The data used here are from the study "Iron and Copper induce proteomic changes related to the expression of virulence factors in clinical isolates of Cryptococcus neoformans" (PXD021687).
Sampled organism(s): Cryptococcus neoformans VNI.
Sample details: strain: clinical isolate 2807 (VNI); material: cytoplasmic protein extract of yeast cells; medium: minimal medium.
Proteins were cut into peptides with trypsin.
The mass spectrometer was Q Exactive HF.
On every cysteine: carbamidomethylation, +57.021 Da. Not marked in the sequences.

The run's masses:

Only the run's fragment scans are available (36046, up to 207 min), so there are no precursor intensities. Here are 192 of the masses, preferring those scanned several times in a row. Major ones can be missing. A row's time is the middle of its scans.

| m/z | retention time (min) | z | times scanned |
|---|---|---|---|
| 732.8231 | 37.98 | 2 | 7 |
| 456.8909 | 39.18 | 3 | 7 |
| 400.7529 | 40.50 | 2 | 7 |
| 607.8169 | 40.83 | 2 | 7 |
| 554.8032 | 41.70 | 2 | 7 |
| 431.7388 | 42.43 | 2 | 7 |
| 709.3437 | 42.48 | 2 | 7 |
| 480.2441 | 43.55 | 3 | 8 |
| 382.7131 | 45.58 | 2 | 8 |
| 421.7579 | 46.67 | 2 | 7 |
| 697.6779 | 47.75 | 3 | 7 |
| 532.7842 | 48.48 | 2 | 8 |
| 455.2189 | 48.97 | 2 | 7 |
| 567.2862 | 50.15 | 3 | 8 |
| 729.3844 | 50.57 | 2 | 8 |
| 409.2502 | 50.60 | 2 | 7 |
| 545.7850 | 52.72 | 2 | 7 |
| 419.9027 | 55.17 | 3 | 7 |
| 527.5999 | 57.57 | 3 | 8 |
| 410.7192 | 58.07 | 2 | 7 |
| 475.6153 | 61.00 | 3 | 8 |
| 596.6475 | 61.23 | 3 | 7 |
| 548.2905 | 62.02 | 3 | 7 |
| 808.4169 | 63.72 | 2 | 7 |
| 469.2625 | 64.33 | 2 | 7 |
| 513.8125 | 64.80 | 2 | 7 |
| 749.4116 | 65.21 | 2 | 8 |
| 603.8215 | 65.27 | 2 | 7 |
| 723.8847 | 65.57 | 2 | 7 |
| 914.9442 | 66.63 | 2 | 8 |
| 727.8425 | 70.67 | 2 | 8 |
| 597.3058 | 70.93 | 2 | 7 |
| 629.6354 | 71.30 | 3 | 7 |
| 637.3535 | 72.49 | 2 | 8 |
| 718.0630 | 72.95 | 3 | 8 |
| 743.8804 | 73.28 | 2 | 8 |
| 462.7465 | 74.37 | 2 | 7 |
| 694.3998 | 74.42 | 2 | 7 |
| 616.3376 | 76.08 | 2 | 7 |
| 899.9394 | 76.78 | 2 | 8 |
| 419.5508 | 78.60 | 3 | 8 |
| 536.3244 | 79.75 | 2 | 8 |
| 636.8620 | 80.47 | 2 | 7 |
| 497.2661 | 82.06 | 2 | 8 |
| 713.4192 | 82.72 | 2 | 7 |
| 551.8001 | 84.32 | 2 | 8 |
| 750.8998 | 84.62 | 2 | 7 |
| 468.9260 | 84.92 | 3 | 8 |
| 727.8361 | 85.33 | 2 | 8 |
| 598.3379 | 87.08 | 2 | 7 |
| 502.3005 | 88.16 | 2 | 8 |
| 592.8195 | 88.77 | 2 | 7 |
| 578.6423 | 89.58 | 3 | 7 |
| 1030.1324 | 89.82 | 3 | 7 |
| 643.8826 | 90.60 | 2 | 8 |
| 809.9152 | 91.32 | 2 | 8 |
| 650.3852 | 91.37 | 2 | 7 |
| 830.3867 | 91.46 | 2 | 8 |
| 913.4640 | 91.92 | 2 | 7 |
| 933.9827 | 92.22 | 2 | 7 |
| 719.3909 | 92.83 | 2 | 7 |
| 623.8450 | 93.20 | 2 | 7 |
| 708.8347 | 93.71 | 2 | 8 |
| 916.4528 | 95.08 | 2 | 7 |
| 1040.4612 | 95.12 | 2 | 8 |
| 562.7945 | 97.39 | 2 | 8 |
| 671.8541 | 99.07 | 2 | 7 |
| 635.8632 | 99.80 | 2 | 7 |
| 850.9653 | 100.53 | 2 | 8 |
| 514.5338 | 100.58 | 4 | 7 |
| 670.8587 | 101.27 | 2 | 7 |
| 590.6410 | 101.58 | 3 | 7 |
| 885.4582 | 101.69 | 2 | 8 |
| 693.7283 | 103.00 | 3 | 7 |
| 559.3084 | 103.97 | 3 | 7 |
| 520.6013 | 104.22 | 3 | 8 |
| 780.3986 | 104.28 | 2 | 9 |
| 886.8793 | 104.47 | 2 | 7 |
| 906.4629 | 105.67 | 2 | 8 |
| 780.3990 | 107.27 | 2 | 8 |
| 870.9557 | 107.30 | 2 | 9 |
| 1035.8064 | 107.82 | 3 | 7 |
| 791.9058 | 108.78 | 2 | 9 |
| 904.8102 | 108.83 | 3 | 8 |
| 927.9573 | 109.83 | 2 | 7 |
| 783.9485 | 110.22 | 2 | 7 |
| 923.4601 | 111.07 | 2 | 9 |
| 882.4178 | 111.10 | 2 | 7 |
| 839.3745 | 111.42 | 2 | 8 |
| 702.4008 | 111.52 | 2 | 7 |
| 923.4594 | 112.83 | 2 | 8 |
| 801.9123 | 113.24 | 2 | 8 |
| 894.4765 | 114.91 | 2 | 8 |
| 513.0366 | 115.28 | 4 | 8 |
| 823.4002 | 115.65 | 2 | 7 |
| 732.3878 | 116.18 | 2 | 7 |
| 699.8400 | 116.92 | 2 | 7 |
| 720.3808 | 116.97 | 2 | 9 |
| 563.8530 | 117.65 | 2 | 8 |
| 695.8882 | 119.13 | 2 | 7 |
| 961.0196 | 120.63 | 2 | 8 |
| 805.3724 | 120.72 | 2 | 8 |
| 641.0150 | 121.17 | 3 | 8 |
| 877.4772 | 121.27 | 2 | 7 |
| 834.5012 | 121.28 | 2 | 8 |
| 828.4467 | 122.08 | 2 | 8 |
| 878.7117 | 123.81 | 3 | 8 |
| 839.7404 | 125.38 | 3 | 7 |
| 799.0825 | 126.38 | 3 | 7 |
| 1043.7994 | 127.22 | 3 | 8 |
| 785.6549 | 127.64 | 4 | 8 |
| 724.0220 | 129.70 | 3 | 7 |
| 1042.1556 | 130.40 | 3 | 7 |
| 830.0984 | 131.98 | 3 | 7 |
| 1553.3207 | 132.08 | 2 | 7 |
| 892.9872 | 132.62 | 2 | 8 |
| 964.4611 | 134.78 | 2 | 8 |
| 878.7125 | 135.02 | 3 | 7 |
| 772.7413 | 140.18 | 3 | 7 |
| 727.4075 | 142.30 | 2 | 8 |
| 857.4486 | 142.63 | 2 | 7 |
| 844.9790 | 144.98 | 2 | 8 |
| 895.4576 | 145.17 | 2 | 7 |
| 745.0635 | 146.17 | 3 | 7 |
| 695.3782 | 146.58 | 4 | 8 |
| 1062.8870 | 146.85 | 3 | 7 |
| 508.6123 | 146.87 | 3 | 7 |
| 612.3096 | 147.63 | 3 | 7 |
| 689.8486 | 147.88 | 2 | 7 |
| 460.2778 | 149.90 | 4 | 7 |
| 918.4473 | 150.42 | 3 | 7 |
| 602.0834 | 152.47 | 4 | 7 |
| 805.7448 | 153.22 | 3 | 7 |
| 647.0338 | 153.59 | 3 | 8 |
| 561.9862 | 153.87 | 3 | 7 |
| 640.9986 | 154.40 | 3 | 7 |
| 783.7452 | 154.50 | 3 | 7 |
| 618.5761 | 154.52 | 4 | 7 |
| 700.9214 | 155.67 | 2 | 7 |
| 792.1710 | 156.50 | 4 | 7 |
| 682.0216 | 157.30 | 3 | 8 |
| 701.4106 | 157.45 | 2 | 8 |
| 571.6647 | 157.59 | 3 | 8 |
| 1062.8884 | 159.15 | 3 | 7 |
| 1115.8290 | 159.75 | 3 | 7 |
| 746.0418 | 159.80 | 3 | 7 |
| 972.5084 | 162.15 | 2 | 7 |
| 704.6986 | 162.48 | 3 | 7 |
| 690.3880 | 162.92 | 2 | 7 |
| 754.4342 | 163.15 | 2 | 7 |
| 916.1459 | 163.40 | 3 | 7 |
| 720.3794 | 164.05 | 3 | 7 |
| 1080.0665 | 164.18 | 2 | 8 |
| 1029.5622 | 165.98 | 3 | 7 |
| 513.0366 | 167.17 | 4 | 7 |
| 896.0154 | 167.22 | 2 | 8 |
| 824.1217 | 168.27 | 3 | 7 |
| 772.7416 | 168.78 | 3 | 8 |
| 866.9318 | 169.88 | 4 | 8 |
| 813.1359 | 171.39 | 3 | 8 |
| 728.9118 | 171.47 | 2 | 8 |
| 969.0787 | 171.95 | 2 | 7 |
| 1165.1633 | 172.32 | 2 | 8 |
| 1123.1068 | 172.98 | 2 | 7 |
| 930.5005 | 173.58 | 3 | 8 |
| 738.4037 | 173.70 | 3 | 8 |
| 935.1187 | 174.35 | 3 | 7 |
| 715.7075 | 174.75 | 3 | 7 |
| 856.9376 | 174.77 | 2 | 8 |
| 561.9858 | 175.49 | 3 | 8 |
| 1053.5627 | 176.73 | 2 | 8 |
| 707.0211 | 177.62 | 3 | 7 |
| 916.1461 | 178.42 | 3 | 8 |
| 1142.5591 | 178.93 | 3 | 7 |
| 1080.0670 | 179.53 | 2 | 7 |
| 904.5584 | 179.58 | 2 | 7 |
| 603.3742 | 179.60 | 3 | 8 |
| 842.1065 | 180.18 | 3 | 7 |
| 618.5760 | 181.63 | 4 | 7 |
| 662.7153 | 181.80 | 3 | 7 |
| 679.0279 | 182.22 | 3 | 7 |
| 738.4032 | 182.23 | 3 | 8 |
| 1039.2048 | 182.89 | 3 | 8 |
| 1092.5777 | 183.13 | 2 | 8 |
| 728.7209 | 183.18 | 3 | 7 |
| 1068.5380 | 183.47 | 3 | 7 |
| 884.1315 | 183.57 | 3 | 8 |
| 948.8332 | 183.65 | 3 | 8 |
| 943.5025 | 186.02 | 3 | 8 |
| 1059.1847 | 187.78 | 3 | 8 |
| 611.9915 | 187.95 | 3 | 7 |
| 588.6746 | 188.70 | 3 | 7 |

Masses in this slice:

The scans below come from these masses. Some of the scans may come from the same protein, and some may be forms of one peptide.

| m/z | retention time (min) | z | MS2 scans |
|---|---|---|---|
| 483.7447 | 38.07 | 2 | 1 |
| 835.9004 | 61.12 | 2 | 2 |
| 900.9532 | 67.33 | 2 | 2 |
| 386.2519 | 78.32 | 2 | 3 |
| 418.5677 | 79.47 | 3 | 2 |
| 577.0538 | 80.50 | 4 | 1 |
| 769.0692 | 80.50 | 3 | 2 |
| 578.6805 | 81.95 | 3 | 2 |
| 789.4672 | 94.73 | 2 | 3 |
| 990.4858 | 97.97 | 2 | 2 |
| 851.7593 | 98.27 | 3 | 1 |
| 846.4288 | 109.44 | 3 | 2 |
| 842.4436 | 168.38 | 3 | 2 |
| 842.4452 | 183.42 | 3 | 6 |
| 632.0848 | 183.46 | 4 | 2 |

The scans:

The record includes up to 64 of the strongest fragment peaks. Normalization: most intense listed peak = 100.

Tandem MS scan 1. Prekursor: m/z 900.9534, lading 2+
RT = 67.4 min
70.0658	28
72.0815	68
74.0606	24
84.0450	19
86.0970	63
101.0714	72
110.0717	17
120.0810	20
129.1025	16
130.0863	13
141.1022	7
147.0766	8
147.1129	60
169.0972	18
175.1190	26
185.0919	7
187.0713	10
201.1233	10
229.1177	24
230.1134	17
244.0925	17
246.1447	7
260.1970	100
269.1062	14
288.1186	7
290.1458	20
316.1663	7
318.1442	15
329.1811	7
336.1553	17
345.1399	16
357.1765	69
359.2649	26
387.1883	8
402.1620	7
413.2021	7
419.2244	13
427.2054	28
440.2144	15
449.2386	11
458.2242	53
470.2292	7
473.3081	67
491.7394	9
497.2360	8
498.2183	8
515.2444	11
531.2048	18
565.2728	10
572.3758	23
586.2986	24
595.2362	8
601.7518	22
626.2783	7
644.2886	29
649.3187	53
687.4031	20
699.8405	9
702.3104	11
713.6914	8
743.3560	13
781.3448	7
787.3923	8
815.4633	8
Call: IDQTGEVNEQDVNVLK (prob. 99%)
From: Trehalose synthase (CNAG_03113, J9VPC4)
Peak identities: 72.0815 = Imm-V, 74.0606 = Imm-T, 84.0450 = Imm-E-H2O, 86.0970 = Imm-L/I, 101.0714 = Imm-Q, 129.1025 = y(1)-H2O, 130.0863 = y(1)-NH3, 147.1129 = y(1), 187.0713 = int GE, 201.1233 = a(2), 229.1177 = b(2), 230.1134 = int QT, 244.0925 = int DQ, 260.1970 = y(2), 288.1186 = int TGE, 329.1811 = a(3), 345.1399 = int DQT, 357.1765 = b(3), 359.2649 = y(3), 387.1883 = int TGEV, 402.1620 = int DQTG, 440.2144 = b(4)-H2O, 458.2242 = b(4), 473.3081 = y(4), 497.2360 = b(5)-H2O, 498.2183 = b(5)-NH3, 515.2444 = b(5), 572.3758 = y(5), 626.2783 = b(6)-H2O, 644.2886 = b(6), 687.4031 = y(6), 743.3560 = b(7), 815.4633 = y(7)
Probable co-eluting peptide: STFIHGEEGEDVTPAFGQQEIHDR [z=3] - 175.1190 = y(1), 290.1458 = y(2), 336.1553 = b(3), 427.2054 = y(3), 449.2386 = b(4), 586.2986 = b(5)

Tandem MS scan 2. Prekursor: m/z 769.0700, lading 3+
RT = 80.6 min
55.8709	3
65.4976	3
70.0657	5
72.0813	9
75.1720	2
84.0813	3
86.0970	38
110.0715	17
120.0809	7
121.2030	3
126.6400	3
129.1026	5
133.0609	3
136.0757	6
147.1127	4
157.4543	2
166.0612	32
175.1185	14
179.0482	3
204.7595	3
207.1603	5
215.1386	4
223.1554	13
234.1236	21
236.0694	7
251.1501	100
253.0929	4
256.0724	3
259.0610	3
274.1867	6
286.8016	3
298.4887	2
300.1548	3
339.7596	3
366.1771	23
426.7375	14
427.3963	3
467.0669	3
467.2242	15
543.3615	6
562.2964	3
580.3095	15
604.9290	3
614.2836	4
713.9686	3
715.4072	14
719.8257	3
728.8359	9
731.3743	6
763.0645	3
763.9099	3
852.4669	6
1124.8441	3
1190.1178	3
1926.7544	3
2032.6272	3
Call: IHDTLNSPGYELIHGDVAVVR (prob. 99%)
From: Trehalose synthase (CNAG_03113, J9VPC4)
Peak identities: 70.0657 = Imm-P, 72.0813 = Imm-V, 86.0970 = Imm-L/I, 110.0715 = Imm-H, 136.0757 = Imm-Y, 175.1185 = y(1), 215.1386 = int TL, 223.1554 = a(2), 251.1501 = b(2), 253.0929 = int HD, 274.1867 = y(2), 366.1771 = b(3), 426.7375 = y(8)++, 467.2242 = b(4), 543.3615 = y(5), 562.2964 = b(5)-H2O, 580.3095 = b(5), 614.2836 = b(11)++, 715.4072 = y(7), 731.3743 = y(20)+++, 763.0645 = p-H2O+++, 852.4669 = y(8)

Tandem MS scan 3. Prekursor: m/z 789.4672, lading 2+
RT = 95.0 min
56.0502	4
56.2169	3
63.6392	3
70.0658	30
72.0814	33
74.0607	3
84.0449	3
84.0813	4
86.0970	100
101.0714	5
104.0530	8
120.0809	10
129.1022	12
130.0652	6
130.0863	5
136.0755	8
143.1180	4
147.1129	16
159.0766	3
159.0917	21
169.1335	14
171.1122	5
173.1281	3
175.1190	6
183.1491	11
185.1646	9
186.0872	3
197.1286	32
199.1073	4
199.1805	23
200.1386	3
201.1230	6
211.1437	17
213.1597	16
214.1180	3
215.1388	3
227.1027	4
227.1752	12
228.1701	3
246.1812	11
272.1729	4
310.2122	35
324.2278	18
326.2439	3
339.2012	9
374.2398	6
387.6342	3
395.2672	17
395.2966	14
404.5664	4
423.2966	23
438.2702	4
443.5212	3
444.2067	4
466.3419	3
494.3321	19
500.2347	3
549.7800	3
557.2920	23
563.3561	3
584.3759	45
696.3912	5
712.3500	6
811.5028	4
Call: VPIIASDAGGIPLQVK (prob. 99%)
From: Trehalose synthase (CNAG_03113, J9VPC4)
Peak identities: 70.0658 = Imm-P, 72.0814 = Imm-V, 84.0449 = Imm-Q-NH3, 84.0813 = Imm-K-NH3, 86.0970 = Imm-L/I, 101.0714 = Imm-Q, 129.1022 = y(1)-H2O, 130.0863 = y(1)-NH3, 143.1180 = int GI-CO, 147.1129 = y(1), 159.0766 = int AS, 169.1335 = a(2), 171.1122 = int GI, 183.1491 = int PI-CO, 186.0872 = int AGG, 197.1286 = b(2), 199.1805 = int II-CO, 211.1437 = int PI, 227.1752 = int II, 228.1701 = y(2)-H2O, 246.1812 = y(2), 310.2122 = b(3), 324.2278 = int PII, 339.2012 = int PLQ, 374.2398 = y(3), 395.2672 = int PIIA, 423.2966 = b(4), 438.2702 = int PLQV, 466.3419 = a(5), 494.3321 = b(5), 563.3561 = b(6)-H2O, 584.3759 = y(5), 696.3912 = b(7), 811.5028 = y(8)

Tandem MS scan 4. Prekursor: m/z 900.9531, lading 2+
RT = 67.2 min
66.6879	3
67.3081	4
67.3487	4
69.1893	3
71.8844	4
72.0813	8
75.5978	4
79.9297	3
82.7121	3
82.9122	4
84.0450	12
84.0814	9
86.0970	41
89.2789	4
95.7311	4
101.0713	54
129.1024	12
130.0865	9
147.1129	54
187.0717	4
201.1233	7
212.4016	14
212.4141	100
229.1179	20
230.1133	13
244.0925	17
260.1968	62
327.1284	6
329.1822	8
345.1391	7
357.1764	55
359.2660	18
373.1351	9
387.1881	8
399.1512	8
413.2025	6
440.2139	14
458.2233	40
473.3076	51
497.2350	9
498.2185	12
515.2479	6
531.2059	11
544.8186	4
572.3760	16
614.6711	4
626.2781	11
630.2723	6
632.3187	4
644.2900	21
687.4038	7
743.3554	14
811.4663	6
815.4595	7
The same precursor as scan 1 and at about the same time. Recurring here: that scan's b(7), y(1), y(2), y(3), y(4), y(5), y(6) and y(7).
Call: IDQTGEVNEQDVNVLK (prob. 99%)
From: Trehalose synthase (CNAG_03113, J9VPC4)
Peak identities: 72.0813 = Imm-V, 84.0450 = Imm-E-H2O, 84.0814 = Imm-K-NH3, 86.0970 = Imm-L/I, 101.0713 = Imm-Q, 129.1024 = y(1)-H2O, 130.0865 = y(1)-NH3, 147.1129 = y(1), 187.0717 = int GE, 201.1233 = a(2), 229.1179 = b(2), 230.1133 = int QT, 244.0925 = int DQ, 260.1968 = y(2), 327.1284 = int DQT-H2O, 329.1822 = a(3), 345.1391 = int DQT, 357.1764 = b(3), 359.2660 = y(3), 373.1351 = int EQD, 387.1881 = int TGEV, 440.2139 = b(4)-H2O, 458.2233 = b(4), 473.3076 = y(4), 497.2350 = b(5)-H2O, 498.2185 = b(5)-NH3, 515.2479 = b(5), 572.3760 = y(5), 626.2781 = b(6)-H2O, 644.2900 = b(6), 687.4038 = y(6), 743.3554 = b(7), 815.4595 = y(7)

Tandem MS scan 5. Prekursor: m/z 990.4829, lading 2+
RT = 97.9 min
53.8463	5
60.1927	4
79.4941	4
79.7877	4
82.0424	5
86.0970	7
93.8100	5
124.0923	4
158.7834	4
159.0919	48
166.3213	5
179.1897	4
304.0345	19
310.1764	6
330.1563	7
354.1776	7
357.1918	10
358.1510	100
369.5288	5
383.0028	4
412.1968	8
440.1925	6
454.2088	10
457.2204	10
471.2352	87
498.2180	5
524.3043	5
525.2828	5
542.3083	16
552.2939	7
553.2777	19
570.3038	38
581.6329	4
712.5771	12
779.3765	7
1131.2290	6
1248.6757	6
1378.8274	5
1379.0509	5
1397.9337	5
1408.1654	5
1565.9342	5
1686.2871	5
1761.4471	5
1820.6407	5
Call: NGWIVPSGDSAAVSDTLYK (prob. 90%)
From: Trehalose synthase (CNAG_03113, J9VPC4)
Peak identities: 86.0970 = Imm-L/I, 159.0919 = Imm-W, 310.1764 = y(2), 330.1563 = a(3), 357.1918 = int GWI, 358.1510 = b(3), 454.2088 = b(4)-NH3, 471.2352 = b(4), 524.3043 = y(4), 542.3083 = a(5), 552.2939 = b(5)-H2O, 553.2777 = b(5)-NH3, 570.3038 = b(5)

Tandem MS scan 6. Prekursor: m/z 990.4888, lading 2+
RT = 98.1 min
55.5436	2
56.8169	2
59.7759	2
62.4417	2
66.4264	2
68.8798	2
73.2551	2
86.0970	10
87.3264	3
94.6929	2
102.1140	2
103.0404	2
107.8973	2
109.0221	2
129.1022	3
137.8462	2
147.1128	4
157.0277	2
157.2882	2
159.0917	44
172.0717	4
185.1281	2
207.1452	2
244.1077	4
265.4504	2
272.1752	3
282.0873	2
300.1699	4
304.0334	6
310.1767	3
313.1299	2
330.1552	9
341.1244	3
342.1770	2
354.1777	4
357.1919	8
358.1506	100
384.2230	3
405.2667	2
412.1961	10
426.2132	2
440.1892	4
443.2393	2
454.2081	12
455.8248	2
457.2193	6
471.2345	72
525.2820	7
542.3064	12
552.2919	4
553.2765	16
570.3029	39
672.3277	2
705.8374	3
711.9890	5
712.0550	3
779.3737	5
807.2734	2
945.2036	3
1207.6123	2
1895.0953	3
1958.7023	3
Same precursor as scan 5 and at about the same time. Shared peaks include that scan's b(3), b(4), b(5) and y(2).
Call: NGWIVPSGDSAAVSDTLYK (prob. 90%)
From: Trehalose synthase (CNAG_03113, J9VPC4)
Peak identities: 86.0970 = Imm-L/I, 129.1022 = y(1)-H2O, 147.1128 = y(1), 159.0917 = Imm-W, 172.0717 = b(2), 244.1077 = int GW, 272.1752 = int WI-CO, 300.1699 = int WI, 310.1767 = y(2), 330.1552 = a(3), 341.1244 = b(3)-NH3, 357.1919 = int GWI, 358.1506 = b(3), 443.2393 = a(4), 454.2081 = b(4)-NH3, 471.2345 = b(4), 542.3064 = a(5), 552.2919 = b(5)-H2O, 553.2765 = b(5)-NH3, 570.3029 = b(5), 705.8374 = y(14)++

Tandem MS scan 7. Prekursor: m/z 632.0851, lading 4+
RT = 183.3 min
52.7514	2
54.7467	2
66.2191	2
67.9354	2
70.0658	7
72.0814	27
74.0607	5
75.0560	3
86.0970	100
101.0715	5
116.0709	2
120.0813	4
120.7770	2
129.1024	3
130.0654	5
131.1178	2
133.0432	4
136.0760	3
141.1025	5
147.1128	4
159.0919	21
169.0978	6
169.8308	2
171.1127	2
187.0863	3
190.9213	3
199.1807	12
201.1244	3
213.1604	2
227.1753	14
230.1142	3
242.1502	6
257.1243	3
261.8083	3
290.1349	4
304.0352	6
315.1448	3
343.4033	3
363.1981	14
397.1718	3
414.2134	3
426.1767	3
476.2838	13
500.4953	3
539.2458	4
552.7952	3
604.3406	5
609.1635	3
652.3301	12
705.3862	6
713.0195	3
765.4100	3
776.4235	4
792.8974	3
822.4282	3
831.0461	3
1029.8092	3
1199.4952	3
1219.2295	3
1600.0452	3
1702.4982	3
Call: APPSDALLGCILQGAWVATQLSTR (prob. 90%)
From: Trehalose synthase (CNAG_03113, J9VPC4)
Peak identities: 70.0658 = Imm-P, 72.0814 = Imm-V, 74.0607 = Imm-T, 86.0970 = Imm-L/I, 101.0715 = Imm-Q, 133.0432 = Imm-C(cam), 141.1025 = a(2), 159.0919 = Imm-W, 169.0978 = b(2), 171.1127 = int LG, 199.1807 = int LL-CO, 201.1244 = int LS, 227.1753 = int LL, 230.1142 = int TQ, 242.1502 = int LQ, 257.1243 = int QGA, 315.1448 = int GAW, 363.1981 = y(3), 397.1718 = int PPSD, 414.2134 = int GAWV, 476.2838 = y(4), 539.2458 = b(6), 604.3406 = y(5), 652.3301 = b(7), 705.3862 = y(6), 765.4100 = b(8), 776.4235 = y(7), 822.4282 = b(9)

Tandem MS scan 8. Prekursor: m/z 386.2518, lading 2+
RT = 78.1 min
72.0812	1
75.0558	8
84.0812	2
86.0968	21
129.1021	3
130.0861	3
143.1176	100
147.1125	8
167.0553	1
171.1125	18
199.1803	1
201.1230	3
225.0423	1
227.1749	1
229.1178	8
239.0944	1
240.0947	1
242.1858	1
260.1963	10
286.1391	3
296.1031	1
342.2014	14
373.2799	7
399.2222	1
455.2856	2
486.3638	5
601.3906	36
Call: GIDILLK (prob. 99%)
From: Trehalose synthase (CNAG_03113, J9VPC4)
Peak identities: 84.0812 = Imm-K-NH3, 86.0968 = Imm-L/I, 129.1021 = y(1)-H2O, 130.0861 = y(1)-NH3, 143.1176 = a(2), 147.1125 = y(1), 171.1125 = b(2), 199.1803 = int IL-CO, 201.1230 = int ID-CO, 227.1749 = int IL, 229.1178 = int ID, 242.1858 = y(2)-H2O, 260.1963 = y(2), 286.1391 = b(3), 342.2014 = int IDI, 373.2799 = y(3), 399.2222 = b(4), 455.2856 = int IDIL, 486.3638 = y(4), 601.3906 = y(5)

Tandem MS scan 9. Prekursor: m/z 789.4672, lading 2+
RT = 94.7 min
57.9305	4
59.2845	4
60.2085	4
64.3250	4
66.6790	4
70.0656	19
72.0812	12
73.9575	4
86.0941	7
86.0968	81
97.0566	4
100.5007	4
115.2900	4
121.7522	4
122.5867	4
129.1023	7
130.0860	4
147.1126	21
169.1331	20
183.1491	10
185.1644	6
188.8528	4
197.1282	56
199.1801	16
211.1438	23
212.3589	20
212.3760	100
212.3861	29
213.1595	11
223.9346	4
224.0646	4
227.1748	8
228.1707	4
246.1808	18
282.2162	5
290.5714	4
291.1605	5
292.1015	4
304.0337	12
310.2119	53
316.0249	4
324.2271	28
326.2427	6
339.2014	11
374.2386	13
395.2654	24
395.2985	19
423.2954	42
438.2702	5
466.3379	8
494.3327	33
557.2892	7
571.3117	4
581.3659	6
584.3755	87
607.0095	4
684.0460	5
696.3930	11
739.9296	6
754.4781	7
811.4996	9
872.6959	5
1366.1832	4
The same precursor as scan 3 and at about the same time. Shared peaks include that scan's b(4), b(5), b(7), y(1), y(2), y(3), y(5) and y(8).
Call: VPIIASDAGGIPLQVK (prob. 99%)
From: Trehalose synthase (CNAG_03113, J9VPC4)
Peak identities: 70.0656 = Imm-P, 72.0812 = Imm-V, 86.0968 = Imm-L/I, 129.1023 = y(1)-H2O, 130.0860 = y(1)-NH3, 147.1126 = y(1), 169.1331 = a(2), 183.1491 = int PI-CO, 197.1282 = b(2), 199.1801 = int II-CO, 211.1438 = int PI, 227.1748 = int II, 228.1707 = y(2)-H2O, 246.1808 = y(2), 282.2162 = a(3), 310.2119 = b(3), 324.2271 = int PII, 339.2014 = int PLQ, 374.2386 = y(3), 395.2654 = int PIIA, 395.2985 = a(4), 423.2954 = b(4), 438.2702 = int PLQV, 466.3379 = a(5), 494.3327 = b(5), 581.3659 = b(6), 584.3755 = y(5), 696.3930 = b(7), 739.9296 = y(15)++, 754.4781 = y(7), 811.4996 = y(8)

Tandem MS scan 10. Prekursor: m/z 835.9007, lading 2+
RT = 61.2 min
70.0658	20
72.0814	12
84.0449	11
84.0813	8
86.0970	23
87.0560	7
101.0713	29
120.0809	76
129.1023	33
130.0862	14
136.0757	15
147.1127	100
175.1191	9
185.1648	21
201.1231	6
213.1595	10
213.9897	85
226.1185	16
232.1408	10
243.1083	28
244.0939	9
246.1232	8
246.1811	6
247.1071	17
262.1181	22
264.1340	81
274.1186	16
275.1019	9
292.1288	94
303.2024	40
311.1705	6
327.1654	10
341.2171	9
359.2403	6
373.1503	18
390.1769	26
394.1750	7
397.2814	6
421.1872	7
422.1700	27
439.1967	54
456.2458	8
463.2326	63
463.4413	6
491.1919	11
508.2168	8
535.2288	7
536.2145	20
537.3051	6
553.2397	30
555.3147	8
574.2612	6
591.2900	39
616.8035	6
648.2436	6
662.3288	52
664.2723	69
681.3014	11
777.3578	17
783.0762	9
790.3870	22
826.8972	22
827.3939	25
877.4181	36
Call: QYFNQLSQAQCGVK (prob. 99%)
From: Trehalose synthase (CNAG_03113, J9VPC4)
Peak identities: 72.0814 = Imm-V, 84.0449 = Imm-Q-NH3, 84.0813 = Imm-K-NH3, 86.0970 = Imm-L/I, 87.0560 = Imm-N, 101.0713 = a(1), 120.0809 = Imm-F, 129.1023 = y(1)-H2O, 130.0862 = y(1)-NH3, 136.0757 = Imm-Y, 147.1127 = y(1), 201.1231 = int LS, 243.1083 = int NQ, 246.1811 = y(2), 262.1181 = int FN, 264.1340 = a(2), 274.1186 = b(2)-H2O, 275.1019 = b(2)-NH3, 292.1288 = b(2), 303.2024 = y(3), 390.1769 = int FNQ, 421.1872 = b(3)-H2O, 422.1700 = b(3)-NH3, 439.1967 = b(3), 463.2326 = y(4), 535.2288 = b(4)-H2O, 536.2145 = b(4)-NH3, 553.2397 = b(4), 574.2612 = y(5)-NH3, 591.2900 = y(5), 616.8035 = y(11)++, 662.3288 = y(6), 664.2723 = b(5)-NH3, 681.3014 = b(5), 777.3578 = b(6)-NH3, 790.3870 = y(7), 826.8972 = p-H2O++, 827.3939 = p-NH3++, 877.4181 = y(8)

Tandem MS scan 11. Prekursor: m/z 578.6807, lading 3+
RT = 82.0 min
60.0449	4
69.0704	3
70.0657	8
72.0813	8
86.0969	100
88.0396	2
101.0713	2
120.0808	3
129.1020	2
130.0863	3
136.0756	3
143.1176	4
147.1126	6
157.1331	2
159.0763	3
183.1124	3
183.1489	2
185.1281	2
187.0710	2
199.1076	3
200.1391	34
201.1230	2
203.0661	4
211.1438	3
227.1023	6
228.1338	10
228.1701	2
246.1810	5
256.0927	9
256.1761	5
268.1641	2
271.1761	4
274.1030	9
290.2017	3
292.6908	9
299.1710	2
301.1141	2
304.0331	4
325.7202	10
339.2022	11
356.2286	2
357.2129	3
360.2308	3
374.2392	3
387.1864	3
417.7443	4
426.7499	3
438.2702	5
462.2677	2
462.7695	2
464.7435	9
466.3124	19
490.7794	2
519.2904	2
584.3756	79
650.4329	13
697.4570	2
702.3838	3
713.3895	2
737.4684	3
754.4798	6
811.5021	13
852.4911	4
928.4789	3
Compared with scan 3, this peptide measures about 156.10 Da heavier. The peaks in common include that scan's y(1), y(2), y(3), y(5) and y(8). Shifted by that mass: that scan's b(3) to 466.3124 (b(4) here), b(5) to 650.4329 (b(6) here), b(7) to 852.4911 (b(8) here).
Call: RVPIIASDAGGIPLQVK (prob. 99%)
From: Trehalose synthase (CNAG_03113, J9VPC4)
Peak identities: 60.0449 = Imm-S, 70.0657 = Imm-P, 72.0813 = Imm-V, 86.0969 = Imm-L/I, 88.0396 = Imm-D, 101.0713 = Imm-Q, 120.0808 = b(2)-NH3++, 129.1020 = y(1)-H2O, 130.0863 = y(1)-NH3, 147.1126 = y(1), 157.1331 = int IA-CO, 159.0763 = int AS, 183.1489 = int PI-CO, 185.1281 = int IA, 187.0710 = int DA, 200.1391 = int QV-CO, 203.0661 = int SD, 211.1438 = int PI, 228.1338 = int QV, 228.1701 = y(2)-H2O, 246.1810 = y(2), 256.0927 = int ASD-H2O, 256.1761 = b(2), 268.1641 = int GIP, 274.1030 = int ASD, 290.2017 = b(5)++, 292.6908 = y(5)++, 299.1710 = int AGGI, 301.1141 = int DAGG, 325.7202 = b(6)++, 339.2022 = int PLQ, 356.2286 = y(3)-H2O, 357.2129 = y(3)-NH3, 360.2308 = b(7)-H2O++, 374.2392 = y(3), 387.1864 = int IASD, 417.7443 = b(8)-H2O++, 426.7499 = b(8)++, 438.2702 = int PLQV, 462.2677 = b(9)++, 466.3124 = b(4), 490.7794 = b(10)++, 519.2904 = b(11)++, 584.3756 = y(5), 650.4329 = b(6), 697.4570 = y(6), 737.4684 = b(7), 754.4798 = y(7), 811.5021 = y(8), 852.4911 = b(8)

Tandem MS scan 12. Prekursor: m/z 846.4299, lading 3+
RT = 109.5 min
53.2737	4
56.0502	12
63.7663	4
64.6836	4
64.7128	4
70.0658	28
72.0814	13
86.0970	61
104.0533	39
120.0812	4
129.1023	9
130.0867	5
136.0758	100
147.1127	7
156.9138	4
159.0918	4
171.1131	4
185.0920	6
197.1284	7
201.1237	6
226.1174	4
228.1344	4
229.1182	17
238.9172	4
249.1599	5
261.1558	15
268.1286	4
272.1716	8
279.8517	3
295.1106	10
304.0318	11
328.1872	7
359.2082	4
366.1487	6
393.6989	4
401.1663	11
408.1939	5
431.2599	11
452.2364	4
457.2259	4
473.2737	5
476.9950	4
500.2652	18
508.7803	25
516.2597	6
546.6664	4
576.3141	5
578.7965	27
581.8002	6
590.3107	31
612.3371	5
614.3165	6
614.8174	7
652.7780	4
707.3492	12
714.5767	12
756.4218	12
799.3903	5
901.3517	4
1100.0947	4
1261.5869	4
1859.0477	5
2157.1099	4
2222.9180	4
Call: NVHENLPVLYMAPSTDPLDGLNK (prob. 90%)
From: Trehalose synthase (CNAG_03113, J9VPC4)
Peak identities: 70.0658 = Imm-P, 72.0814 = Imm-V, 86.0970 = Imm-L/I, 104.0533 = Imm-M, 129.1023 = y(1)-H2O, 130.0867 = y(1)-NH3, 136.0758 = Imm-Y, 147.1127 = y(1), 171.1131 = int GL, 185.0920 = int PS, 197.1284 = int PV, 201.1237 = int LD-CO, 228.1344 = int NL, 229.1182 = int LD, 261.1558 = y(2), 295.1106 = int YM, 366.1487 = int YMA, 393.6989 = b(7)-H2O++, 401.1663 = int PSTD, 408.1939 = int LYM, 431.2599 = y(4), 452.2364 = b(8)++, 473.2737 = int PVLY, 500.2652 = b(9)-NH3++, 508.7803 = b(9)++, 578.7965 = y(11)++, 581.8002 = b(10)-NH3++, 590.3107 = b(10)++, 614.3165 = y(12)++, 614.8174 = y(12)++ isotope, 707.3492 = b(6), 756.4218 = y(7)

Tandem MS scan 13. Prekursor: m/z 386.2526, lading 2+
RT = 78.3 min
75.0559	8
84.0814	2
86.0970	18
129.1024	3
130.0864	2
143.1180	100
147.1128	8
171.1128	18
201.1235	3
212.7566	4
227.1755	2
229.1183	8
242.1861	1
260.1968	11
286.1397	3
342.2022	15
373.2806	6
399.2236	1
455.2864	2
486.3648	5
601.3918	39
The same precursor as scan 8 and at about the same time. Recurring here: scan 8's b(2), b(3), b(4), y(1), y(2), y(3), y(4) and y(5).
Call: GIDILLK (prob. 99%)
From: Trehalose synthase (CNAG_03113, J9VPC4)
Peak identities: 84.0814 = Imm-K-NH3, 86.0970 = Imm-L/I, 129.1024 = y(1)-H2O, 130.0864 = y(1)-NH3, 143.1180 = a(2), 147.1128 = y(1), 171.1128 = b(2), 201.1235 = int ID-CO, 227.1755 = int IL, 229.1183 = int ID, 242.1861 = y(2)-H2O, 260.1968 = y(2), 286.1397 = b(3), 342.2022 = int IDI, 373.2806 = y(3), 399.2236 = b(4), 455.2864 = int IDIL, 486.3648 = y(4), 601.3918 = y(5)

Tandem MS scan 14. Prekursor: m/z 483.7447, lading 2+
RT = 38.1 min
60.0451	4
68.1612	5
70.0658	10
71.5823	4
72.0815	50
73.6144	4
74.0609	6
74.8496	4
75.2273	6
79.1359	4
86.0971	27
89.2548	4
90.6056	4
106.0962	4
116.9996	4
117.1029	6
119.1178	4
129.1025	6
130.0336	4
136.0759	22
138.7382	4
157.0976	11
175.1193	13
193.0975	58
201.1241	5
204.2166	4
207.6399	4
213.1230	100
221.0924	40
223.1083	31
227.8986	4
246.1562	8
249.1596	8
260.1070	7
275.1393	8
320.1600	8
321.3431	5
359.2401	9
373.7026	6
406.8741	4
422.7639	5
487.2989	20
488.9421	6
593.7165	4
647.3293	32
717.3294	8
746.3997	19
Call: GYVCQIAR (prob. 99%)
From: Trehalose synthase (CNAG_03113, J9VPC4)
Peak identities: 72.0815 = Imm-V, 86.0971 = Imm-L/I, 136.0759 = Imm-Y, 175.1193 = y(1), 193.0975 = a(2), 221.0924 = b(2), 246.1562 = y(2), 260.1070 = int VC, 320.1600 = b(3), 359.2401 = y(3), 373.7026 = y(6)++, 487.2989 = y(4), 647.3293 = y(5), 746.3997 = y(6)

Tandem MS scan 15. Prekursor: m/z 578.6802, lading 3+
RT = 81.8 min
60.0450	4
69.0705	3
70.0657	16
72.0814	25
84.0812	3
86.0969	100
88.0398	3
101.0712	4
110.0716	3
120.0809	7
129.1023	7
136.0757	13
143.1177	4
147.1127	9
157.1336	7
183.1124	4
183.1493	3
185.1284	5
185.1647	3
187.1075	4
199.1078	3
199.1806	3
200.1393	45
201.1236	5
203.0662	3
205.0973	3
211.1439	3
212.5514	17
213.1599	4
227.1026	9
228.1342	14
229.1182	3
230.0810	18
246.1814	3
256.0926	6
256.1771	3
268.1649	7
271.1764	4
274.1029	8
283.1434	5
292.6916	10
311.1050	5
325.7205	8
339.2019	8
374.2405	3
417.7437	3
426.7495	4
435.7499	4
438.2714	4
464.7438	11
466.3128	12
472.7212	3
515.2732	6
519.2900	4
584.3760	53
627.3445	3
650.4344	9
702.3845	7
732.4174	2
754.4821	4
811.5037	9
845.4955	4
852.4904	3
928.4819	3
The same precursor as scan 11 and at about the same time. The peaks in common include scan 11's b(11)++, y(1), y(2), y(3), y(5), y(5)++, y(7) and y(8).
Call: RVPIIASDAGGIPLQVK (prob. 99%)
From: Trehalose synthase (CNAG_03113, J9VPC4)
Peak identities: 60.0450 = Imm-S, 70.0657 = Imm-P, 72.0814 = Imm-V, 84.0812 = Imm-K-NH3, 86.0969 = Imm-L/I, 88.0398 = Imm-D, 101.0712 = Imm-Q, 120.0809 = b(2)-NH3++, 129.1023 = y(1)-H2O, 147.1127 = y(1), 157.1336 = int IA-CO, 183.1493 = int PI-CO, 185.1284 = int IA, 200.1393 = int QV-CO, 203.0662 = int SD, 211.1439 = int PI, 228.1342 = int QV, 246.1814 = y(2), 256.0926 = int ASD-H2O, 256.1771 = b(2), 268.1649 = int GIP, 274.1029 = int ASD, 292.6916 = y(5)++, 325.7205 = b(6)++, 339.2019 = int PLQ, 374.2405 = y(3), 417.7437 = b(8)-H2O++, 426.7495 = b(8)++, 438.2714 = int PLQV, 466.3128 = b(4), 519.2900 = b(11)++, 584.3760 = y(5), 650.4344 = b(6), 754.4821 = y(7), 811.5037 = y(8), 852.4904 = b(8)

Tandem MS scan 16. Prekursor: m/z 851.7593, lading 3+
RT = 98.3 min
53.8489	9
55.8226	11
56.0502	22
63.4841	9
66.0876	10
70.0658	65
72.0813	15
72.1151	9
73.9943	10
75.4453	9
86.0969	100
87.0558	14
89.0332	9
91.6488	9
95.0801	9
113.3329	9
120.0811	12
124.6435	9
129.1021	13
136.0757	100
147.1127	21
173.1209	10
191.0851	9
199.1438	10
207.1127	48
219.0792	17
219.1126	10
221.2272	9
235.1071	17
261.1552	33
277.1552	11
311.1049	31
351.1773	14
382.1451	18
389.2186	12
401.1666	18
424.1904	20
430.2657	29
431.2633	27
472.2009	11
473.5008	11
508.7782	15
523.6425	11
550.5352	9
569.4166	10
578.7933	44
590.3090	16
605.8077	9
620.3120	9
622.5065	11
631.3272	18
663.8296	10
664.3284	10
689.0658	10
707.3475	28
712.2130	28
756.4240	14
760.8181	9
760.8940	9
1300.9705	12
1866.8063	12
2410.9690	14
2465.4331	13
Against scan 12, the neutral mass is about 15.99 Da heavier. Recurring here: scan 12's b(6), b(9)++, b(10)++, y(1), y(2), y(4), y(7) and y(11)++.
Call: NVHENLPVLYM[+15.9949]APSTDPLDGLNK (prob. 90%)
From: Trehalose synthase (CNAG_03113, J9VPC4)
Peak identities: 70.0658 = Imm-P, 72.0813 = Imm-V, 86.0969 = Imm-L/I, 87.0558 = a(1), 129.1021 = y(1)-H2O, 136.0757 = Imm-Y, 147.1127 = y(1), 191.0851 = int M[+15.9949]A-CO, 219.0792 = int M[+15.9949]A, 261.1552 = y(2), 277.1552 = int LY, 311.1049 = int YM[+15.9949], 351.1773 = b(3), 382.1451 = int YM[+15.9949]A, 401.1666 = int PSTD, 424.1904 = int LYM[+15.9949], 431.2633 = y(4), 508.7782 = b(9)++, 578.7933 = y(11)++, 590.3090 = b(10)++, 605.8077 = y(12)-NH3++, 620.3120 = int PVLYM[+15.9949], 663.8296 = b(11)++, 664.3284 = b(11)++ isotope, 707.3475 = b(6), 756.4240 = y(7)

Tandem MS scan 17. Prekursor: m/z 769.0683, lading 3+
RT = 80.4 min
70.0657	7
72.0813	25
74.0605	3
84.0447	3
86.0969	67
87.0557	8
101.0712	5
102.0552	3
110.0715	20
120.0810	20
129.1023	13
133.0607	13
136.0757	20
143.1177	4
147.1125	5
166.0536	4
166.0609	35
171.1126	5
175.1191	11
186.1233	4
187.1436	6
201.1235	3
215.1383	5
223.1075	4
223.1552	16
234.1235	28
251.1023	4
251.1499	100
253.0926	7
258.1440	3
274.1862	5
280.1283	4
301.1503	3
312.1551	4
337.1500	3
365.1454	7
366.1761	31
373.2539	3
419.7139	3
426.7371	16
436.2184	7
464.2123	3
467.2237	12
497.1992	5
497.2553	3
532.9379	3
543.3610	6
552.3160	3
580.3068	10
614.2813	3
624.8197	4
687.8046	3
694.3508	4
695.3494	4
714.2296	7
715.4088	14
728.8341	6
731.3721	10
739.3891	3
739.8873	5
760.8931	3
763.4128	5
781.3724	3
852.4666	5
Same precursor as scan 2 and at about the same time. Recurring here: scan 2's b(11)++, y(1), y(2), y(5), y(7), y(8), y(8)++ and y(20)+++.
Call: IHDTLNSPGYELIHGDVAVVR (prob. 99%)
From: Trehalose synthase (CNAG_03113, J9VPC4)
Peak identities: 70.0657 = Imm-P, 72.0813 = Imm-V, 74.0605 = Imm-T, 84.0447 = Imm-E-H2O, 86.0969 = Imm-L/I, 87.0557 = Imm-N, 102.0552 = Imm-E, 110.0715 = Imm-H, 136.0757 = Imm-Y, 143.1177 = int VA-CO, 171.1126 = int VA, 175.1191 = y(1), 187.1436 = int TL-CO, 215.1383 = int TL, 223.1552 = a(2), 251.1499 = b(2), 253.0926 = int HD, 274.1862 = y(2), 366.1761 = b(3), 373.2539 = y(3), 426.7371 = y(8)++, 467.2237 = b(4), 543.3610 = y(5), 552.3160 = a(5), 580.3068 = b(5), 614.2813 = b(11)++, 694.3508 = b(6), 715.4088 = y(7), 731.3721 = y(20)+++, 852.4666 = y(8)

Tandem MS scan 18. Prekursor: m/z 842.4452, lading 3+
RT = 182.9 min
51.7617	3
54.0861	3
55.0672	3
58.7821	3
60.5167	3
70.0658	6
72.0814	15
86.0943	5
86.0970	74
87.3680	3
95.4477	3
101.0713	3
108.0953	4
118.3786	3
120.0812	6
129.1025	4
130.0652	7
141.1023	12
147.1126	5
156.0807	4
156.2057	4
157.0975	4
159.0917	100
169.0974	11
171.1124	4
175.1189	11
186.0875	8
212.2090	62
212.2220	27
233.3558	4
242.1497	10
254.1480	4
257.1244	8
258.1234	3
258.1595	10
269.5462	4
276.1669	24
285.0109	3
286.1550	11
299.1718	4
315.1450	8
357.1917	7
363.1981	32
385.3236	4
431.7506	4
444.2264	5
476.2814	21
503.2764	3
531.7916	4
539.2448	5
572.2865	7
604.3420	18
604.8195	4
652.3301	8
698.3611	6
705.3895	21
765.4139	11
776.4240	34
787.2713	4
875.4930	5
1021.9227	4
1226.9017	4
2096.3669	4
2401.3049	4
The same neutral mass as scan 7, at another charge and at about the same time. The peaks in common include scan 7's b(6), b(7), b(8), y(3), y(4), y(5), y(6) and y(7).
Call: APPSDALLGCILQGAWVATQLSTR (prob. 99%)
From: Trehalose synthase (CNAG_03113, J9VPC4)
Peak identities: 70.0658 = Imm-P, 72.0814 = Imm-V, 86.0970 = Imm-L/I, 101.0713 = Imm-Q, 141.1023 = a(2), 159.0917 = Imm-W, 169.0974 = b(2), 171.1124 = int LG, 175.1189 = y(1), 186.0875 = int QG, 242.1497 = int LQ, 257.1244 = int QGA, 258.1234 = int AW, 258.1595 = int WV-CO, 276.1669 = y(2), 286.1550 = int WV, 299.1718 = int LQG, 315.1450 = int GAW, 357.1917 = int AWV, 363.1981 = y(3), 444.2264 = int LLGC, 476.2814 = y(4), 539.2448 = b(6), 604.3420 = y(5), 652.3301 = b(7), 705.3895 = y(6), 765.4139 = b(8), 776.4240 = y(7), 875.4930 = y(8)

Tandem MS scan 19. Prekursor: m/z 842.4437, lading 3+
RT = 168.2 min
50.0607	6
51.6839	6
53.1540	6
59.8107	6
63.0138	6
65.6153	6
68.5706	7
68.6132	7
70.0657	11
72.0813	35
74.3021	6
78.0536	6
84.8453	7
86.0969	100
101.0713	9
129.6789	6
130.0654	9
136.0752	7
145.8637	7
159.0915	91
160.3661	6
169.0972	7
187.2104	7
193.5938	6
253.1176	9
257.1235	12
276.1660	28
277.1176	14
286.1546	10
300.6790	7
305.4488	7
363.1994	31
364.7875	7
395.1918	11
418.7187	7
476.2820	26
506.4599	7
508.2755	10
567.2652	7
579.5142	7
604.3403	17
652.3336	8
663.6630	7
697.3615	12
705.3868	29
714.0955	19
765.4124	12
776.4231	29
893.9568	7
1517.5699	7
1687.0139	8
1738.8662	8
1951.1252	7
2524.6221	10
The same neutral mass as scan 7, in a different charge state, but 15 min earlier. Recurring here: that scan's b(2), b(7), b(8), y(3), y(4), y(5), y(6) and y(7).
Call: APPSDALLGCILQGAWVATQLSTR (prob. 90%)
From: Trehalose synthase (CNAG_03113, J9VPC4)
Peak identities: 70.0657 = Imm-P, 72.0813 = Imm-V, 86.0969 = Imm-L/I, 101.0713 = Imm-Q, 159.0915 = Imm-W, 169.0972 = b(2), 257.1235 = int QGA, 276.1660 = y(2), 286.1546 = int WV, 363.1994 = y(3), 476.2820 = y(4), 604.3403 = y(5), 652.3336 = b(7), 705.3868 = y(6), 765.4124 = b(8), 776.4231 = y(7)

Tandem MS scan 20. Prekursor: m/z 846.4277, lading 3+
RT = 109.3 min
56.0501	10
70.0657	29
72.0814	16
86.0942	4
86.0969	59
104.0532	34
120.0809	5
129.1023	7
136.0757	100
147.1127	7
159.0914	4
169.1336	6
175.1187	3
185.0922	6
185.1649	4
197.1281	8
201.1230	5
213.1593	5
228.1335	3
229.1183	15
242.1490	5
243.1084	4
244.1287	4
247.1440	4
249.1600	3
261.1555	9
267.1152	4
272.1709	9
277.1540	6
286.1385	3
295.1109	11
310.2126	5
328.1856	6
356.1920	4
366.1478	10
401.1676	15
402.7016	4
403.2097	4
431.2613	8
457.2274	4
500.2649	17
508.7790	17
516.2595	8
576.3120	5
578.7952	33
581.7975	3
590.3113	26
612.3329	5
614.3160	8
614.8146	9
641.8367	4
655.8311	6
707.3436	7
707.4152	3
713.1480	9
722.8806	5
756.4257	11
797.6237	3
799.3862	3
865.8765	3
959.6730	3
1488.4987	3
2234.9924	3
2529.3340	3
Same precursor as scan 12 and at about the same time. Shared peaks include scan 12's b(9)++, b(10)++, y(1), y(2), y(4), y(7), y(11)++ and y(12)++.
Call: NVHENLPVLYMAPSTDPLDGLNK (prob. 90%)
From: Trehalose synthase (CNAG_03113, J9VPC4)
Peak identities: 70.0657 = Imm-P, 72.0814 = Imm-V, 86.0969 = Imm-L/I, 104.0532 = Imm-M, 129.1023 = y(1)-H2O, 136.0757 = Imm-Y, 147.1127 = y(1), 169.1336 = int PV-CO, 185.0922 = int PS, 185.1649 = int VL-CO, 197.1281 = int PV, 213.1593 = int VL, 228.1335 = int NL, 244.1287 = y(2)-NH3, 249.1600 = int LY-CO, 261.1555 = y(2), 267.1152 = int YM-CO, 277.1540 = int LY, 286.1385 = int PST, 295.1109 = int YM, 310.2126 = int LPV, 366.1478 = int YMA, 401.1676 = int PSTD, 402.7016 = b(7)++, 431.2613 = y(4), 500.2649 = b(9)-NH3++, 508.7790 = b(9)++, 578.7952 = y(11)++, 581.7975 = b(10)-NH3++, 590.3113 = b(10)++, 614.3160 = y(12)++, 614.8146 = y(12)++ isotope, 655.8311 = b(11)++, 707.3436 = b(6), 756.4257 = y(7)
Probable co-eluting peptide: DIVECDYPWPM[+15.9949]PR [z=2] - 175.1187 = y(1), 229.1183 = b(2), 272.1709 = y(2), 328.1856 = b(3), 457.2274 = b(4), 516.2595 = y(4), 799.3862 = y(6)

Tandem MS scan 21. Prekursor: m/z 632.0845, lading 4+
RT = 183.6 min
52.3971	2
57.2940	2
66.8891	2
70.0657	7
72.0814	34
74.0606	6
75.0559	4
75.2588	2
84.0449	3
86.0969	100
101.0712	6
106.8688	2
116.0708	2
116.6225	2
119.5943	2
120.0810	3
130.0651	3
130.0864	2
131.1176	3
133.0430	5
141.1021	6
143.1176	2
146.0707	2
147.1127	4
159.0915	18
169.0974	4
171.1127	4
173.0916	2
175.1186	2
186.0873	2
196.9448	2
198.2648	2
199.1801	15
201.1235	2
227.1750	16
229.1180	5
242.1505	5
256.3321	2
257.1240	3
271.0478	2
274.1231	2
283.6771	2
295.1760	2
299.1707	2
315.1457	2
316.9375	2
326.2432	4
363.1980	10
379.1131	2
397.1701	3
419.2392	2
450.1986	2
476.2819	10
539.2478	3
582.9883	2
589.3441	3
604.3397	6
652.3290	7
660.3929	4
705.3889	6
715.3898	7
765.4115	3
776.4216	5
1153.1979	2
Same neutral mass as scan 19, at another charge, but 15 min later. The peaks in common include scan 19's b(2), b(7), b(8), y(3), y(4), y(5), y(6) and y(7).
Call: APPSDALLGCILQGAWVATQLSTR (prob. 90%)
From: Trehalose synthase (CNAG_03113, J9VPC4)
Peak identities: 70.0657 = Imm-P, 72.0814 = Imm-V, 74.0606 = Imm-T, 84.0449 = Imm-Q-NH3, 86.0969 = Imm-L/I, 101.0712 = Imm-Q, 133.0430 = Imm-C(cam), 141.1021 = a(2), 143.1176 = int LG-CO, 159.0915 = Imm-W, 169.0974 = b(2), 171.1127 = int LG, 173.0916 = int AT, 175.1186 = y(1), 186.0873 = int QG, 199.1801 = int LL-CO, 201.1235 = int LS, 227.1750 = int LL, 242.1505 = int LQ, 257.1240 = int QGA, 274.1231 = int CI, 299.1707 = int LQG, 315.1457 = int GAW, 363.1980 = y(3), 397.1701 = int PPSD, 450.1986 = b(5)-H2O, 476.2819 = y(4), 539.2478 = b(6), 604.3397 = y(5), 652.3290 = b(7), 705.3889 = y(6), 765.4115 = b(8), 776.4216 = y(7)

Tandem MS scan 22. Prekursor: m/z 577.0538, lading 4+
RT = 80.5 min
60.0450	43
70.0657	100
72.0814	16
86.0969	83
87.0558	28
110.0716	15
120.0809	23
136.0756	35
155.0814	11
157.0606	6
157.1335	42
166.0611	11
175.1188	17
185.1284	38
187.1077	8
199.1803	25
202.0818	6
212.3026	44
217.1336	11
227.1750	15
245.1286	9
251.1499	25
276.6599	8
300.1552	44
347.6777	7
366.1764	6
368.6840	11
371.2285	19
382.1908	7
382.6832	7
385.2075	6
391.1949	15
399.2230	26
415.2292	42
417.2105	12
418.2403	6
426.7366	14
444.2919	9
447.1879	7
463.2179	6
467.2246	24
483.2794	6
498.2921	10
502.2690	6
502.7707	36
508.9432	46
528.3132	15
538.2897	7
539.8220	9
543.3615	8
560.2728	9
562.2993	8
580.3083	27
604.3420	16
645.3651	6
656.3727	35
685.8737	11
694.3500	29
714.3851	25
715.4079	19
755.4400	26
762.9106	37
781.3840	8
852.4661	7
The same neutral mass as scan 2, at another charge and at about the same time. Recurring here: scan 2's b(3), b(4), b(5), y(1), y(5), y(7), y(8) and y(8)++.
Call: IHDTLNSPGYELIHGDVAVVR (prob. 99%)
From: Trehalose synthase (CNAG_03113, J9VPC4)
Peak identities: 60.0450 = Imm-S, 70.0657 = Imm-P, 72.0814 = Imm-V, 86.0969 = Imm-L/I, 87.0558 = Imm-N, 110.0716 = Imm-H, 136.0756 = Imm-Y, 155.0814 = int PG, 175.1188 = y(1), 199.1803 = int LI-CO, 202.0818 = int NS, 227.1750 = int LI, 251.1499 = b(2), 347.6777 = b(6)++, 366.1764 = b(3), 382.1908 = b(7)-H2O++, 382.6832 = b(7)-NH3++, 385.2075 = int DVAV, 391.1949 = b(7)++, 426.7366 = y(8)++, 444.2919 = y(4), 447.1879 = int PGYE, 463.2179 = int GYEL, 467.2246 = b(4), 483.2794 = y(9)++, 508.9432 = y(14)+++, 539.8220 = y(10)++, 543.3615 = y(5), 560.2728 = int PGYEL, 562.2993 = b(5)-H2O, 580.3083 = b(5), 604.3420 = y(11)++, 685.8737 = y(12)++, 694.3500 = b(6), 714.3851 = y(13)++, 715.4079 = y(7), 762.9106 = y(14)++, 781.3840 = b(7), 852.4661 = y(8)

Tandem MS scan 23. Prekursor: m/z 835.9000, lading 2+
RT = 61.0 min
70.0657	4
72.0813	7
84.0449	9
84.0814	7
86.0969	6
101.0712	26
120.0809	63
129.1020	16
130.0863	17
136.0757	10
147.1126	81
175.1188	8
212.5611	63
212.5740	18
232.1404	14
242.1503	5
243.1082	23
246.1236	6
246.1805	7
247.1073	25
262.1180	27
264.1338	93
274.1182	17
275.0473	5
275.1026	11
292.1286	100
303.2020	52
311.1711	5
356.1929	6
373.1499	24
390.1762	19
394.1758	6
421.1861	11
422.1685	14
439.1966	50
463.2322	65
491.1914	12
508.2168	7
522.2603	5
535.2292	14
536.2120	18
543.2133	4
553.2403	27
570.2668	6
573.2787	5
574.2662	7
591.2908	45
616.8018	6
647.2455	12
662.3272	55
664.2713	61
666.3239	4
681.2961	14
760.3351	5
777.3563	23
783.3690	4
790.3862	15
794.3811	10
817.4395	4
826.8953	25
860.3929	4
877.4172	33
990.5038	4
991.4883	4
The same precursor as scan 10 and at about the same time. Shared peaks include scan 10's y(2), y(3), y(4), y(5), y(6), y(7), y(8) and y(11)++.
Call: QYFNQLSQAQCGVK (prob. 99%)
From: Trehalose synthase (CNAG_03113, J9VPC4)
Peak identities: 72.0813 = Imm-V, 84.0449 = Imm-Q-NH3, 84.0814 = Imm-K-NH3, 86.0969 = Imm-L/I, 101.0712 = a(1), 120.0809 = Imm-F, 129.1020 = y(1)-H2O, 130.0863 = y(1)-NH3, 136.0757 = Imm-Y, 147.1126 = y(1), 242.1503 = int QL, 243.1082 = int NQ, 246.1805 = y(2), 262.1180 = int FN, 264.1338 = a(2), 274.1182 = b(2)-H2O, 275.1026 = b(2)-NH3, 292.1286 = b(2), 303.2020 = y(3), 356.1929 = int NQL, 390.1762 = int FNQ, 421.1861 = b(3)-H2O, 422.1685 = b(3)-NH3, 439.1966 = b(3), 463.2322 = y(4), 535.2292 = b(4)-H2O, 536.2120 = b(4)-NH3, 553.2403 = b(4), 574.2662 = y(5)-NH3, 591.2908 = y(5), 616.8018 = y(11)++, 662.3272 = y(6), 664.2713 = b(5)-NH3, 681.2961 = b(5), 777.3563 = b(6)-NH3, 790.3862 = y(7), 794.3811 = b(6), 826.8953 = p-H2O++, 860.3929 = y(8)-NH3, 877.4172 = y(8), 990.5038 = y(9)

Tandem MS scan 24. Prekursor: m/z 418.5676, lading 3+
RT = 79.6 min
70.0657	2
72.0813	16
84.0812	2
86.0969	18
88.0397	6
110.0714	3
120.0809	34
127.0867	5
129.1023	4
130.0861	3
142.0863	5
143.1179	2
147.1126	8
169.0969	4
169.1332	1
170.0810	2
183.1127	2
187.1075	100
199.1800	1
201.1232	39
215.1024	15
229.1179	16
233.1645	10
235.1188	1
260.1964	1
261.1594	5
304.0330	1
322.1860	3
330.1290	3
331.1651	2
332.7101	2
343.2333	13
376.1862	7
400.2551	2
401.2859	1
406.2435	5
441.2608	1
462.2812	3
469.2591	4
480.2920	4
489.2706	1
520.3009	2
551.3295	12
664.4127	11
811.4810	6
Call: DVDLFLAHPVK (prob. 99%)
From: Trehalose synthase (CNAG_03113, J9VPC4)
Peak identities: 70.0657 = Imm-P, 72.0813 = Imm-V, 84.0812 = Imm-K-NH3, 86.0969 = Imm-L/I, 88.0397 = a(1), 110.0714 = Imm-H, 120.0809 = Imm-F, 129.1023 = y(1)-H2O, 130.0861 = y(1)-NH3, 147.1126 = y(1), 187.1075 = a(2), 201.1232 = int DL-CO, 215.1024 = b(2), 229.1179 = int DL, 233.1645 = int LF-CO, 235.1188 = int HP, 261.1594 = int LF, 322.1860 = int LAH, 330.1290 = b(3), 332.7101 = y(6)++, 343.2333 = y(3), 376.1862 = int DLF, 406.2435 = y(7)++, 462.2812 = y(4)-H2O, 480.2920 = y(4), 489.2706 = int DLFL, 520.3009 = y(9)++, 551.3295 = y(5), 664.4127 = y(6), 811.4810 = y(7)

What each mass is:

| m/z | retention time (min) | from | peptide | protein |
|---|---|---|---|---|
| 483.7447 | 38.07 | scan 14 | GYVCQIAR | Trehalose synthase (J9VPC4) |
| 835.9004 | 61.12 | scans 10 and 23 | QYFNQLSQAQCGVK | Trehalose synthase (J9VPC4) |
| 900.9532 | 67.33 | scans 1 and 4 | IDQTGEVNEQDVNVLK | Trehalose synthase (J9VPC4) |
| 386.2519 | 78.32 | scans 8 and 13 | GIDILLK | Trehalose synthase (J9VPC4) |
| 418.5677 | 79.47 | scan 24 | DVDLFLAHPVK | Trehalose synthase (J9VPC4) |
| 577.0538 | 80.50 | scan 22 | IHDTLNSPGYELIHGDVAVVR | Trehalose synthase (J9VPC4) |
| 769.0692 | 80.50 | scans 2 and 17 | IHDTLNSPGYELIHGDVAVVR | Trehalose synthase (J9VPC4) |
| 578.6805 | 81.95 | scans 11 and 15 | RVPIIASDAGGIPLQVK | Trehalose synthase (J9VPC4) |
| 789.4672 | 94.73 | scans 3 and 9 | VPIIASDAGGIPLQVK | Trehalose synthase (J9VPC4) |
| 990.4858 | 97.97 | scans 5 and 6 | NGWIVPSGDSAAVSDTLYK | Trehalose synthase (J9VPC4) |
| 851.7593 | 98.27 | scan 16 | NVHENLPVLYM[+15.9949]APSTDPLDGLNK | Trehalose synthase (J9VPC4) |
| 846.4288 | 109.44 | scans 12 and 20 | NVHENLPVLYMAPSTDPLDGLNK | Trehalose synthase (J9VPC4) |
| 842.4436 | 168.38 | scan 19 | APPSDALLGCILQGAWVATQLSTR | Trehalose synthase (J9VPC4) |
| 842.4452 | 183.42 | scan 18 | APPSDALLGCILQGAWVATQLSTR | Trehalose synthase (J9VPC4) |
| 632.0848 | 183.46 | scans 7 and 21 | APPSDALLGCILQGAWVATQLSTR | Trehalose synthase (J9VPC4) |

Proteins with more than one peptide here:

- Scans 1, 2, 3, 4, 5, 6, 7, 8, 9, 10, 11, 12, 13, 14, 15, 16, 17, 18, 19, 20, 21, 22, 23 and 24: 11 peptides of Trehalose synthase (CNAG_03113, J9VPC4). These scans cover residues 384-394, 400-422, 434-447, 453-460, 466-472, 515-559, 573-589, 593-611 and 685-700 of its 734 residues.